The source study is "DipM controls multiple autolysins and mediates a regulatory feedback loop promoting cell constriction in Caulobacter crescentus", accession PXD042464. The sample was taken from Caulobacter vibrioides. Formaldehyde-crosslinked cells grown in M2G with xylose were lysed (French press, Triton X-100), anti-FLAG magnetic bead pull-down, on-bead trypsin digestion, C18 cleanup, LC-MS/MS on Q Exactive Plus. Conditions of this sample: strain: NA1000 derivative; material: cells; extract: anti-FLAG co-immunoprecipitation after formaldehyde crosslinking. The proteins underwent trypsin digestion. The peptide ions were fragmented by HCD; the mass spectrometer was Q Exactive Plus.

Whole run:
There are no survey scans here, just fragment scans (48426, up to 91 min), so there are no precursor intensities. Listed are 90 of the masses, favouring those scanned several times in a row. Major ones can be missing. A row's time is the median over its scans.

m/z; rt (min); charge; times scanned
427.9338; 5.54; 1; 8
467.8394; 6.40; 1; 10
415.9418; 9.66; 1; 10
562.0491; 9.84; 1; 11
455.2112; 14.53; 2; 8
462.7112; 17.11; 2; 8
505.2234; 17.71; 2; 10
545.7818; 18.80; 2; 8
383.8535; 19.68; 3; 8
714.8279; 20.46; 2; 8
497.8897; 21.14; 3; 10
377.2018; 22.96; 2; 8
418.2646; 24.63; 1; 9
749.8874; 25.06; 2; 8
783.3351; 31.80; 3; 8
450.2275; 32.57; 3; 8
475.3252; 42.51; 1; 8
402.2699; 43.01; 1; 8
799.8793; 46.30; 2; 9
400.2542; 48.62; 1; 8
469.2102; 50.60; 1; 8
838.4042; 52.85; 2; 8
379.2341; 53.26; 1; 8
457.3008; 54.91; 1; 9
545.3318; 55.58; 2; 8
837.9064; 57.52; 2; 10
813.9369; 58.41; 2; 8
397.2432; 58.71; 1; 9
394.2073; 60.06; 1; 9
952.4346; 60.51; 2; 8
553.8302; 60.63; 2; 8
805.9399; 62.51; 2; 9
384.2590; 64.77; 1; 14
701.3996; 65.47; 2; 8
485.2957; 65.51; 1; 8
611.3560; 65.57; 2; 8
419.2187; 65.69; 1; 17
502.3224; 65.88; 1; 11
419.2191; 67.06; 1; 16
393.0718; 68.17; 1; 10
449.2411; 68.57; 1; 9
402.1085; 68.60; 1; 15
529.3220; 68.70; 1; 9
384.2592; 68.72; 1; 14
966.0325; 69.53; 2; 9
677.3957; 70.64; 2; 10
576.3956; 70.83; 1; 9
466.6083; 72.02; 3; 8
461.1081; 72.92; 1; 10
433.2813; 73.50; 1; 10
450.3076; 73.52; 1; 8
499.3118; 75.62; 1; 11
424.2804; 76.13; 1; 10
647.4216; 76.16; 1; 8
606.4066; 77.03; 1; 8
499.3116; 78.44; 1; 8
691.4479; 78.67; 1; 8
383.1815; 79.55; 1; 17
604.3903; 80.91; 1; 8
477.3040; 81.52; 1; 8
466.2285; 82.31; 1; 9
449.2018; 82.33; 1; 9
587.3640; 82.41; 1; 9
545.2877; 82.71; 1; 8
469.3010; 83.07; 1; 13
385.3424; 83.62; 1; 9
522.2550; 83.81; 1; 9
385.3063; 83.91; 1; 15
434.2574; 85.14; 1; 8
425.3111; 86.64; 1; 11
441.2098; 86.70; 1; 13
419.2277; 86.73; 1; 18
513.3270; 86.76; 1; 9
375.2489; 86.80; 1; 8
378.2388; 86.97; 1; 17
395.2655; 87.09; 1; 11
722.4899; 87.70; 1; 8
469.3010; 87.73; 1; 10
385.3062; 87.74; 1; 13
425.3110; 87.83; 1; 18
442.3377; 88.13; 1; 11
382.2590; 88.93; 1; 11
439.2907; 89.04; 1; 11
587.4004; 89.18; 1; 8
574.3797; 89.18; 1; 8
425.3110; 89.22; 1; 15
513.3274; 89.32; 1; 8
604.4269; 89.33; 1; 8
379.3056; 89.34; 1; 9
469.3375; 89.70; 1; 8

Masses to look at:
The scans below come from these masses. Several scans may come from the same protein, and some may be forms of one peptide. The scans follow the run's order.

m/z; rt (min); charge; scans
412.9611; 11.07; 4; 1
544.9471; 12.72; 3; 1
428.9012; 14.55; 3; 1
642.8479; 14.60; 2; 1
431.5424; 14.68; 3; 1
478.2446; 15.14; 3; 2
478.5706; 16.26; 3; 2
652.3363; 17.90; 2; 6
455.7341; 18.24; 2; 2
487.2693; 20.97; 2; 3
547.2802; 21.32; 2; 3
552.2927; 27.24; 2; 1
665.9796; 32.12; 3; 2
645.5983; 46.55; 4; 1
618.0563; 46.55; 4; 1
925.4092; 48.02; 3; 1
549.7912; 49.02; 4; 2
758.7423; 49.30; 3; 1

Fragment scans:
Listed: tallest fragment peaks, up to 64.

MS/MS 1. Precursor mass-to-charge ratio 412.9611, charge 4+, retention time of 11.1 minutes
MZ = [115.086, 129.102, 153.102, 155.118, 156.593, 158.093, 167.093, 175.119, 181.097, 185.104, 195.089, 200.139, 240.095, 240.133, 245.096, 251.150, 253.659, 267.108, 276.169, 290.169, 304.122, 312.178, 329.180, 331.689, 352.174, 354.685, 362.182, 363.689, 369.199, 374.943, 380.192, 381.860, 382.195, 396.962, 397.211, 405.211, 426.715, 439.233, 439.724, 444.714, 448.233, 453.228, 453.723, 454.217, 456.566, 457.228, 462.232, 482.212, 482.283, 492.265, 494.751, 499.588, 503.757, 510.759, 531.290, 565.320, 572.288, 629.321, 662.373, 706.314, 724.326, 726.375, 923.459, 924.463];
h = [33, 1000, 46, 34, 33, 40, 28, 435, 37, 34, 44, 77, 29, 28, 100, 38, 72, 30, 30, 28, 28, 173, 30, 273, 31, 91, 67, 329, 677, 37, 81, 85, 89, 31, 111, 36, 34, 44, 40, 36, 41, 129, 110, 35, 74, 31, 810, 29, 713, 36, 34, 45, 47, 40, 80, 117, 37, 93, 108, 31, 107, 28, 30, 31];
Fragment matches: {"y1 +R": 175.119, "y2 +H": 312.178, "y2^2": 156.593, "y3 +G": 369.199, "y3^2": 185.104, "y4 +L": 482.283, "y5 +M(ox)": 629.321, "y6 +P": 726.375, "y6^2": 363.689, "b2 +AK": 200.139, "b3 +E": 329.180, "b5^2 +LH": 290.169, "b6^2 +E": 354.685, "b7^2 +T": 405.211, "b8 +N": 923.459, "b8^2": 462.232, "b9^2 +P": 510.759, "y1-NH3": 158.093, "y3-NH3": 352.174, "y5-CH4SO": 565.320, "y6-CH4SO": 662.373, "y6-CH4SO^2": 331.689, "b8-H2O^2": 453.228, "b8-NH3^2": 453.723, "prec-CH4SO^4": 396.962, "internal-GH-CO": 167.093, "internal-GH": 195.089, "internal-PM(ox)": 245.096, "internal-LH": 251.150, "internal-HE": 267.108, "internal-ELH-H2O": 362.182, "internal-ELH": 380.192, "b8 iso1": 924.463}
Candidate peptides: {"AKELHETNPM(ox)LGHR": "very strong"}

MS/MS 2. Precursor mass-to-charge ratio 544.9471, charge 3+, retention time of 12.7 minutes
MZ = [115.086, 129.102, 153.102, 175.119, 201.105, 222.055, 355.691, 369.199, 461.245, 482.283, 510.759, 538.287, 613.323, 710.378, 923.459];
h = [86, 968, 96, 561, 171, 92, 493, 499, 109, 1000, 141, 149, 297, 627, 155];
Relative to scan 1, this peptide measures about 16.00 Da lighter. Recurring here: that scan's b8, b9^2, y1, y3 and y4. Moved by the same mass, divided by the ion's charge: scan 1's y5 to 613.323, y6 to 710.378, y6^2 to 355.691.
Fragment matches: {"y1 +R": 175.119, "y3 +GH": 369.199, "y4 +L": 482.283, "y5 +M": 613.323, "y6 +P": 710.378, "y6^2": 355.691, "b8": 923.459, "b9^2 +P": 510.759}
Candidate peptides: {"AKELHETNPMLGHR": "strong"}

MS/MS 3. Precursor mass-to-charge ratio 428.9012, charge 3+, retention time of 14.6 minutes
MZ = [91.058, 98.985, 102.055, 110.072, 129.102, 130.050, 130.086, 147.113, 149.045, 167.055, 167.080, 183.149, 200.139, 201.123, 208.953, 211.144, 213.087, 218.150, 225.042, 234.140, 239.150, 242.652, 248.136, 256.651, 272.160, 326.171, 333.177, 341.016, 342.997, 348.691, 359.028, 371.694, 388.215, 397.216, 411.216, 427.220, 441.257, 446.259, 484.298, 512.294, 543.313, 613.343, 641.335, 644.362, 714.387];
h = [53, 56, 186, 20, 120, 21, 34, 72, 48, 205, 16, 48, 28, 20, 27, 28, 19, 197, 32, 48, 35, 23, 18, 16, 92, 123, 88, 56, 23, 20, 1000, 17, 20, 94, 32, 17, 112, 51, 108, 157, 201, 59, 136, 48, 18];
Fragment matches: {"y1 +K": 147.113, "y2 +A": 218.150, "y3 +D": 333.177, "y4 +L": 446.259, "y5 +P": 543.313, "y5^2": 272.160, "y6 +T": 644.362, "b4": 441.257, "b5 +A": 512.294, "b5^2": 256.651, "b6 +E": 641.335, "b7^2 +T": 371.694, "y1-H2O": 129.102, "y1-NH3": 130.086, "y2-H2O": 200.139, "y2-NH3": 201.123, "b2-NH3": 239.150, "b5-NH3^2": 248.136, "b8-H2O^2": 411.216, "a5": 484.298, "a6": 613.343, "internal-PLD": 326.171, "internal-TPLD": 427.220, "E immonium": 102.055}
Candidate peptides: {"VRANAETPLDAK": "very strong"}

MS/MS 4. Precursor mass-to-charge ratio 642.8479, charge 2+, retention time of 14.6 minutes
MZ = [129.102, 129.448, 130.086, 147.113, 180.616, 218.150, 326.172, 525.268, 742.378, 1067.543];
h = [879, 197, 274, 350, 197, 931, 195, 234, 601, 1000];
Fragment matches: {"y1 +K": 147.113, "y2 +A": 218.150, "b7": 742.378, "b10 +PLD": 1067.543, "y1-H2O": 129.102, "y1-NH3": 130.086, "b10-H2O^2": 525.268, "internal-PLD": 326.172}
Candidate peptides: {"VRANAETPLDAK": "strong"}

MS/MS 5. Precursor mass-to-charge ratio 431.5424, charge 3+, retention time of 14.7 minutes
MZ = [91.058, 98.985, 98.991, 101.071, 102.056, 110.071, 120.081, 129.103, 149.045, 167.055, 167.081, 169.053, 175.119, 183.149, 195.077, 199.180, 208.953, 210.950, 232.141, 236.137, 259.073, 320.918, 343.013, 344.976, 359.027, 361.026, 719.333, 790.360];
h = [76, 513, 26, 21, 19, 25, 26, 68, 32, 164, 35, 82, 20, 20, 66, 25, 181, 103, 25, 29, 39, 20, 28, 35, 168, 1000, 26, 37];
Fragment matches: {"y1 +R": 175.119, "y2 +G": 232.141, "y6": 719.333, "y7 +A": 790.360, "y4-H2O^2": 236.137, "b2-H2O": 259.073, "a1": 102.056}
Candidate peptides: {"EM(ox)ILADDEKGR": "strong"}

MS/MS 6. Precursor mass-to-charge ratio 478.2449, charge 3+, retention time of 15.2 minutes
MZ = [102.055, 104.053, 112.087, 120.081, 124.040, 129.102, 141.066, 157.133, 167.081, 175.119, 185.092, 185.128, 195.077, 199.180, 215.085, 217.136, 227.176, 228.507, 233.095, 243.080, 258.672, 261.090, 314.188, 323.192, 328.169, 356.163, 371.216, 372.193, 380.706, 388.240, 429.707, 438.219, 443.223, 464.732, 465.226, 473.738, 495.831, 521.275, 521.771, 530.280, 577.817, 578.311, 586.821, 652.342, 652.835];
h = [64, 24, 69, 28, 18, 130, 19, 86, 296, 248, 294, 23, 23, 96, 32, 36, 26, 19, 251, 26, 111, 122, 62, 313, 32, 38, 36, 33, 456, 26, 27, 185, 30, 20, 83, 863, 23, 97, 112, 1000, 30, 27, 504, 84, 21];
Fragment matches: {"y1 +R": 175.119, "y3 +GR": 388.240, "y4^2 +K": 258.672, "y5^2 +E": 323.192, "y6^2 +D": 380.706, "y7^2 +D": 438.219, "y8^2 +A": 473.738, "y9^2 +L": 530.280, "y10^2 +I": 586.821, "y11^2 +M": 652.342, "b2 +EM": 261.090, "y3-NH3": 371.216, "y6-NH3^2": 372.193, "y7-NH3^2": 429.707, "y8-H2O^2": 464.732, "y8-NH3^2": 465.226, "y9-H2O^2": 521.275, "y9-NH3^2": 521.771, "y10-H2O^2": 577.817, "y10-NH3^2": 578.311, "b2-H2O": 243.080, "b3-H2O": 356.163, "a1": 102.055, "a2": 233.095, "internal-LA-CO": 157.133, "internal-LA": 185.128, "internal-IL-CO": 199.180, "internal-IL": 227.176, "M immonium": 104.053, "R-NH3 immonium": 112.087}
Candidate peptides: {"EMILADDEKGRR": "very strong"}

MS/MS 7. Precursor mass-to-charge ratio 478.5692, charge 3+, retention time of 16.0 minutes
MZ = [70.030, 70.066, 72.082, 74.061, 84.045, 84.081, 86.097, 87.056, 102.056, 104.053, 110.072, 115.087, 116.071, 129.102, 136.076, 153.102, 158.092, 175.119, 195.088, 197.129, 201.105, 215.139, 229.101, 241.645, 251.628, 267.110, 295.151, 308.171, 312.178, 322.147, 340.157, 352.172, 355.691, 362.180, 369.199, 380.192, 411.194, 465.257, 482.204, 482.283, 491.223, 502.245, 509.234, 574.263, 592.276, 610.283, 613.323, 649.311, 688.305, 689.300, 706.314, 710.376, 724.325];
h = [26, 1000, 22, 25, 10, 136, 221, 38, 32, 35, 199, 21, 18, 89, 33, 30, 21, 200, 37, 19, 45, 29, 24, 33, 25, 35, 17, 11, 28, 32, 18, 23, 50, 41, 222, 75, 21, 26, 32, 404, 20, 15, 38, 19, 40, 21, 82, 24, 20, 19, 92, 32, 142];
Relative to scan 2, this peptide measures about 199.13 Da lighter. The peaks in common include scan 2's y1, y3, y4, y5, y6 and y6^2. Shifted by that mass, divided by the ion's charge: that scan's b8 to 724.325 (b6 here), b9^2 to 411.194 (b7^2 here).
Fragment matches: {"y1 +R": 175.119, "y2 +H": 312.178, "y3 +G": 369.199, "y4 +L": 482.283, "y4^2": 241.645, "y5 +M": 613.323, "y6 +P": 710.376, "y6^2": 355.691, "b3 +ELH": 380.192, "b4 +E": 509.234, "b5 +T": 610.283, "b6 +N": 724.325, "b7^2 +P": 411.194, "y1-NH3": 158.092, "y2-NH3": 295.151, "y3-NH3": 352.172, "y4-NH3": 465.257, "b3-H2O": 362.180, "b4-H2O": 491.223, "b5-H2O": 592.276, "b6-H2O": 706.314, "a1": 102.056, "a2": 215.139, "internal-GH": 195.088, "internal-PM-CO": 201.105, "internal-PM": 229.101, "internal-HE": 267.110, "internal-LGH": 308.171, "P immonium": 70.066, "T immonium": 74.061, "E-H2O immonium": 84.045, "L/I immonium": 86.097, "N immonium": 87.056, "M immonium": 104.053, "H immonium": 110.072}
Candidate peptides: {"ELHETNPMLGHR": "very strong"}

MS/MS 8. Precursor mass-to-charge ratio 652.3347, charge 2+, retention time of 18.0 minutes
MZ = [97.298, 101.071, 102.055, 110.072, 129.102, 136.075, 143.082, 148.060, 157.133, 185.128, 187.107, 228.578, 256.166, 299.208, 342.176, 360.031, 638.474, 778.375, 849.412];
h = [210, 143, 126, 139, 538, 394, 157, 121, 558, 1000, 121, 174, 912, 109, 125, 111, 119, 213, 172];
Fragment matches: {"y1 +E": 148.060, "y7": 778.375, "y8 +A": 849.412, "b2 +LA": 185.128, "b3 +A": 256.166, "a2": 157.133, "internal-AA": 143.082, "internal-AAAQ": 342.176, "Q immonium": 101.071, "E immonium": 102.055}
Candidate peptides: {"LAAAQAAM(ox)ANKVE": "strong"}

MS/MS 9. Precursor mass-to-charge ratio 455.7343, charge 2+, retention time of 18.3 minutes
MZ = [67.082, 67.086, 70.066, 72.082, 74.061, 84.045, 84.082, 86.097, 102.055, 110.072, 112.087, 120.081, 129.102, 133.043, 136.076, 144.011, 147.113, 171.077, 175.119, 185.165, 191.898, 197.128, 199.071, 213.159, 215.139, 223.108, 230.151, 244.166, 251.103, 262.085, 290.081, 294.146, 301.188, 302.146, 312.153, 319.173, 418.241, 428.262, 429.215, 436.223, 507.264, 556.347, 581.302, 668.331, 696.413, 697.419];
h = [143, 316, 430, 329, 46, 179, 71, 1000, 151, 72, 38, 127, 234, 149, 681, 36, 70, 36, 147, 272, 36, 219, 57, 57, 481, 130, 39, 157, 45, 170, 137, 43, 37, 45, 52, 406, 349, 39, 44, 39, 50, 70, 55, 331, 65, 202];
Fragment matches: {"y1 +R": 175.119, "y3 +GS": 319.173, "y4 +V": 418.241, "y5 +Y": 581.302, "y6 +S": 668.331, "y3-NH3": 302.146, "b3-H2O": 312.153, "a1": 102.055, "a2": 215.139, "internal-SY-CO": 223.108, "internal-SY": 251.103, "V immonium": 72.082, "E-H2O immonium": 84.045, "L/I immonium": 86.097, "R-NH3 immonium": 112.087, "Y immonium": 136.076}
Candidate peptides: {"ELSYVGSR": "very strong"}

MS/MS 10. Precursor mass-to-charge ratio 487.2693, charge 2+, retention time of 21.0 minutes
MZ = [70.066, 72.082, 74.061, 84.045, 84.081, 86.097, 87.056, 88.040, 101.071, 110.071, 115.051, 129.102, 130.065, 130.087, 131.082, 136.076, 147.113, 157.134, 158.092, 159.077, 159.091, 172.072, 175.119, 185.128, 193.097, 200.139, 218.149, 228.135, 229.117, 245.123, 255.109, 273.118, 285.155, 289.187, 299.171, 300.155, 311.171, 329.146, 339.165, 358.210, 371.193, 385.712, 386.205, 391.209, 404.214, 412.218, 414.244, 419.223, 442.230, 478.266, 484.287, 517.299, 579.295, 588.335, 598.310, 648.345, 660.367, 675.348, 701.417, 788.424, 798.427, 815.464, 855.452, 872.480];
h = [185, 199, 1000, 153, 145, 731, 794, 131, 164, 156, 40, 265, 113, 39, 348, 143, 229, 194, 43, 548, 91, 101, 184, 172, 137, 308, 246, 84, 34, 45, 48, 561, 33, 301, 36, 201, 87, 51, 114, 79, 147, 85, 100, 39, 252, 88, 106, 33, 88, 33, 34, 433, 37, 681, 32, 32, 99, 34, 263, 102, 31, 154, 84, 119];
Fragment matches: {"y1 +K": 147.113, "y2 +A": 218.149, "y3 +A": 289.187, "y4 +D": 404.214, "y5 +L": 517.299, "y6 +A": 588.335, "y7 +L": 701.417, "y8 +N": 815.464, "y9 +G": 872.480, "b2 +TG": 159.077, "b3 +N": 273.118, "b4 +L": 386.205, "y1-H2O": 129.102, "y1-NH3": 130.087, "y2-H2O": 200.139, "y8-NH3": 798.427, "y9-NH3": 855.452, "b3-H2O": 255.109, "a1": 74.061, "a2": 131.082, "a3": 245.123, "a4": 358.210, "prec-H2O^2": 478.266, "internal-LA-CO": 157.134, "internal-GN": 172.072, "internal-LA": 185.128, "internal-NL": 228.135, "internal-LD": 229.117, "internal-GNL": 285.155, "internal-NLA": 299.171, "internal-ALD": 300.155, "internal-ALDA": 371.193, "K-NH3 immonium": 84.081, "L/I immonium": 86.097, "N immonium": 87.056, "D immonium": 88.040}
Candidate peptides: {"TGNLALDAAK": "very strong"}

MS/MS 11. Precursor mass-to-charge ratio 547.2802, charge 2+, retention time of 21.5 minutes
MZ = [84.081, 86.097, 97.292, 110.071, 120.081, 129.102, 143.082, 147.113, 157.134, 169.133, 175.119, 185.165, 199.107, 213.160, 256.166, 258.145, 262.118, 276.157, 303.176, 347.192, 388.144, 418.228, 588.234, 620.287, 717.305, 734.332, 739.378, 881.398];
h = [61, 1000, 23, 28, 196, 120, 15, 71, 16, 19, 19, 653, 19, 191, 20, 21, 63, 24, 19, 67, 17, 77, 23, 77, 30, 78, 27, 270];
Fragment matches: {"y1 +K": 147.113, "y2 +E": 276.157, "y3 +A": 347.192, "y4 +A": 418.228, "y6 +SD": 620.287, "y7 +N": 734.332, "y8 +F": 881.398, "b2 +IV": 213.160, "y1-H2O": 129.102, "y2-H2O": 258.145, "y7-NH3": 717.305, "a2": 185.165, "internal-AA": 143.082, "internal-FN": 262.118, "internal-NSDA": 388.144, "K-NH3 immonium": 84.081, "L/I immonium": 86.097, "F immonium": 120.081}
Candidate peptides: {"IVFNSDAAEK": "very strong"}

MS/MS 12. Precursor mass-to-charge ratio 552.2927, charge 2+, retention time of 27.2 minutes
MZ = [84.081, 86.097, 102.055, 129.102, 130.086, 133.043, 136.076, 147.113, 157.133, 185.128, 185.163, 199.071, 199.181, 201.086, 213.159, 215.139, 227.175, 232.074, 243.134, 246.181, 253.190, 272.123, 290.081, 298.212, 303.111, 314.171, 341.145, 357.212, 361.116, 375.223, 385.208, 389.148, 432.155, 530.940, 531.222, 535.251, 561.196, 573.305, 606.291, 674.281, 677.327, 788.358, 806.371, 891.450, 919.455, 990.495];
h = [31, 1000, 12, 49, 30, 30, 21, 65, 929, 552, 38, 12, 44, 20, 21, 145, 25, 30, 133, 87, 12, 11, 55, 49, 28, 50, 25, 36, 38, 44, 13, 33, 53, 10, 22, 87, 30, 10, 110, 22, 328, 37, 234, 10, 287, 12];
Fragment matches: {"y1 +K": 147.113, "y2 +V": 246.181, "y3 +E": 375.223, "y4 +C(cam)": 535.251, "y5 +A": 606.291, "y6 +A": 677.327, "y7 +E": 806.371, "y8 +L": 919.455, "b2 +AI": 185.128, "b3 +L": 298.212, "y1-H2O": 129.102, "y1-NH3": 130.086, "y3-H2O": 357.212, "y7-H2O": 788.358, "a2": 157.133, "internal-IL-CO": 199.181, "internal-EA": 201.086, "internal-LE-CO": 215.139, "internal-IL": 227.175, "internal-AC(cam)": 232.074, "internal-LE": 243.134, "internal-EAA": 272.123, "internal-C(cam)E": 290.081, "internal-AAC(cam)": 303.111, "internal-LEA": 314.171, "internal-AC(cam)E": 361.116, "internal-LEAA": 385.208, "internal-C(cam)EV": 389.148, "internal-EAAC(cam)": 432.155, "K-NH3 immonium": 84.081, "L/I immonium": 86.097, "E immonium": 102.055, "C(cam) immonium": 133.043}
Candidate peptides: {"AILEAAC(cam)EVK": "very strong"}

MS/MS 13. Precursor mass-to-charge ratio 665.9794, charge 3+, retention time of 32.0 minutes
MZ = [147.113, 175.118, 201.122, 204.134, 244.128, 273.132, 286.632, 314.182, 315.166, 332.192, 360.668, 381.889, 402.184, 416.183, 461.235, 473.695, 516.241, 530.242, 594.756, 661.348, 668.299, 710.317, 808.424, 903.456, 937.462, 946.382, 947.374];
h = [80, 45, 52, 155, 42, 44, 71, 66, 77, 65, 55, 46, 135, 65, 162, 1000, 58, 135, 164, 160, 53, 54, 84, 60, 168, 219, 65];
Fragment matches: {"y1 +K": 147.113, "y2 +G": 204.134, "y3 +Q": 332.192, "y4 +E": 461.235, "y6 +TV": 661.348, "y7 +F": 808.424, "y8 +E": 937.462, "b4^2": 286.632, "b6^2 +MQ": 416.183, "b7 +D": 946.382, "b7^2": 473.695, "b8^2 +I": 530.242, "b9^2 +E": 594.756, "b10^2 +F": 668.299, "y3-H2O": 314.182, "y3-NH3": 315.166, "a2": 273.132, "internal-TV": 201.122}
Candidate peptides: {"HYRDMQDIEFTVEQGK": "very strong"}

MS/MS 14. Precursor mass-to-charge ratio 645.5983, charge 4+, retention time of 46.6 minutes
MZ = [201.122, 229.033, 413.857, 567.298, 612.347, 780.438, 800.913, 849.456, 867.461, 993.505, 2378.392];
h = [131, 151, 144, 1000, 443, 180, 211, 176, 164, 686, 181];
Fragment matches: {"y5": 567.298, "y9": 993.505, "b6": 612.347, "b8 +PA": 780.438, "b9 +S": 867.461, "b9-H2O": 849.456, "internal-SL": 201.122}
Candidate peptides: {"AVGRVEPASLDQLLHPTIDPSAHR": "weak"}

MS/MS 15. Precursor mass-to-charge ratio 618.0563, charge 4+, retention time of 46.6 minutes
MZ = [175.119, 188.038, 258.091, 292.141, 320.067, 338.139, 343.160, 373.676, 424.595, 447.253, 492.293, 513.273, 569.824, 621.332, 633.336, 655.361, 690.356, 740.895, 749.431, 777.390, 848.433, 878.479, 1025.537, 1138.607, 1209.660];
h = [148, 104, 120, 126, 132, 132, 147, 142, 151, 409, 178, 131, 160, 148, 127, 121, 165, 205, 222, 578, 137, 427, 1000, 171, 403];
Fragment matches: {"y1 +R": 175.119, "y4 +GLF": 492.293, "y5 +E": 621.332, "y6 +K": 749.431, "y7 +E": 878.479, "y8 +F": 1025.537, "y8^2": 513.273, "y9 +I": 1138.607, "y9^2": 569.824, "y10 +A": 1209.660, "y13^2 +GDV": 740.895, "y16^2 +SGA": 848.433, "b6^2": 338.139, "internal-PC(cam)": 258.091, "internal-AGDV": 343.160}
Candidate peptides: {"GM(ox)GRPC(cam)VSGAGDVAIFEKEGLFR": "very strong"}

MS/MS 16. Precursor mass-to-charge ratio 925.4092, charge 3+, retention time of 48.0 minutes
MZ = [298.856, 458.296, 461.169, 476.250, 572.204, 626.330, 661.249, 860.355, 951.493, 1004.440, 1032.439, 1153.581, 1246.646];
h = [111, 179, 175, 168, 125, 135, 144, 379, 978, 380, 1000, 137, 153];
Fragment matches: {"y5": 626.330, "y8 +PEV": 951.493, "y8^2": 476.250, "b8": 860.355, "b10 +TA": 1032.439, "a10": 1004.440, "internal-PSM(ox)E": 461.169, "internal-PSM(ox)EEA": 661.249}
Candidate peptides: {"AAREEMGDTAPSM(ox)EEAMPEVFGQFK": "weak", "AAREEMGDTAPSMEEAM(ox)PEVFGQFK": "very weak"}

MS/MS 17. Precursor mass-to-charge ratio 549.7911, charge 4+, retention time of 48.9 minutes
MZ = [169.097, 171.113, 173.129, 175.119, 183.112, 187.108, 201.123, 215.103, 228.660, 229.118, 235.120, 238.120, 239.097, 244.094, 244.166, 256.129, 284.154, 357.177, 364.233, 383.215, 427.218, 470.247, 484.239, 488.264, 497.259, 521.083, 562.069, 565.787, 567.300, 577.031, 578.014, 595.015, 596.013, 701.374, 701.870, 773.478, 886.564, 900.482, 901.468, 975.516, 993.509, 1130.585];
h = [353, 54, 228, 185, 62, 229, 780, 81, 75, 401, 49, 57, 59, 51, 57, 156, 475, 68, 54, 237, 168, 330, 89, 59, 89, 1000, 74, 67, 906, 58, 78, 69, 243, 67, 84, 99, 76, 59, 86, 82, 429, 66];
Fragment matches: {"y1 +R": 175.119, "y3 +AH": 383.215, "y4 +S": 470.247, "y5 +P": 567.300, "y5^2": 284.154, "y9": 993.509, "y9^2": 497.259, "y10 +H": 1130.585, "y10^2": 565.787, "y16^2": 900.482, "b2 +VE": 229.118, "b5 +PAS": 484.239, "b13^2": 701.374, "a2": 201.123, "internal-PA": 169.097, "internal-HP": 235.120, "internal-PAS-H2O": 238.120, "internal-DQ": 244.094, "internal-PAS": 256.129, "internal-LDQ": 357.177, "internal-LLH": 364.233, "internal-PTID": 427.218, "b13^2 iso1": 701.870}
Candidate peptides: {"VEPASLDQLLHPTIDPSAHR": "very strong"}

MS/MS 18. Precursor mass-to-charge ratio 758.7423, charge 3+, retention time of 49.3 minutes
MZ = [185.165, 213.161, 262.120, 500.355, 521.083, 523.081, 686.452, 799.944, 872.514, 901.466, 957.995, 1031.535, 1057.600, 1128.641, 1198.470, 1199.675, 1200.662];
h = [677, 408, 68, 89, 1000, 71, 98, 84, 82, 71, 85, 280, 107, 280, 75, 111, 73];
Fragment matches: {"y4": 500.355, "y6 +SV": 686.452, "y8 +GE": 872.514, "y10 +AN": 1057.600, "y11 +A": 1128.641, "y12 +A": 1199.675, "y16^2": 799.944, "y19^2 +NSD": 957.995, "y20^2 +F": 1031.535, "b2 +IV": 213.161, "a2": 185.165, "internal-FN": 262.120}
Candidate peptides: {"IVFNSDAAEKAAANGESVILVR": "strong"}

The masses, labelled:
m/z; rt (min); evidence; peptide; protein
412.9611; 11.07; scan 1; AKELHETNPM(ox)LGHR; Pyruvate, phosphate dikinase (A0A0H3C7L8)
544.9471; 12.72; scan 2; AKELHETNPMLGHR; Pyruvate, phosphate dikinase (A0A0H3C7L8)
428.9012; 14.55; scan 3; VRANAETPLDAK; Pyruvate, phosphate dikinase (A0A0H3C7L8)
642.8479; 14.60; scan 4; VRANAETPLDAK; Pyruvate, phosphate dikinase (A0A0H3C7L8)
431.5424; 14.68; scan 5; EM(ox)ILADDEKGR; Pyruvate, phosphate dikinase (A0A0H3C7L8)
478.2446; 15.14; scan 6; EMILADDEKGRR; Pyruvate, phosphate dikinase (A0A0H3C7L8)
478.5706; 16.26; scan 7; ELHETNPMLGHR; Pyruvate, phosphate dikinase (A0A0H3C7L8)
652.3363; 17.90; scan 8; LAAAQAAM(ox)ANKVE; Pyruvate, phosphate dikinase (A0A0H3C7L8)
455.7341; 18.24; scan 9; ELSYVGSR; lepA
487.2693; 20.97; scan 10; TGNLALDAAK; gpmA
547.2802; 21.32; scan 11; IVFNSDAAEK; Pyruvate, phosphate dikinase (A0A0H3C7L8)
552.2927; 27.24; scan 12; AILEAAC(cam)EVK; Pyruvate, phosphate dikinase (A0A0H3C7L8)
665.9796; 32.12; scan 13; HYRDMQDIEFTVEQGK; Pyruvate, phosphate dikinase (A0A0H3C7L8)
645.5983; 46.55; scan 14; AVGRVEPASLDQLLHPTIDPSAHR (uncertain); Pyruvate, phosphate dikinase (A0A0H3C7L8), if the peptide is right
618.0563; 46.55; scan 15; GM(ox)GRPC(cam)VSGAGDVAIFEKEGLFR; Pyruvate, phosphate dikinase (A0A0H3C7L8)
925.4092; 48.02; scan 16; AAREEMGDTAPSM(ox)EEAMPEVFGQFK (uncertain); Pyruvate, phosphate dikinase (A0A0H3C7L8), if the peptide is right
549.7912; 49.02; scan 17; VEPASLDQLLHPTIDPSAHR; Pyruvate, phosphate dikinase (A0A0H3C7L8)
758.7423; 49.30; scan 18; IVFNSDAAEKAAANGESVILVR; Pyruvate, phosphate dikinase (A0A0H3C7L8)

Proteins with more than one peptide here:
- Scans 1, 2, 3, 4, 5, 6, 7, 8, 11, 12, 13, 15, 17 and 18: 12 peptides of Pyruvate, phosphate dikinase (CCNA_01538, A0A0H3C7L8). These scans cover residues 337-352, 390-409, 427-448, 482-504, 556-567, 597-608, 672-685, 703-712 and 884-896 of its 896 residues. Scans 14 and 16 may belong here too.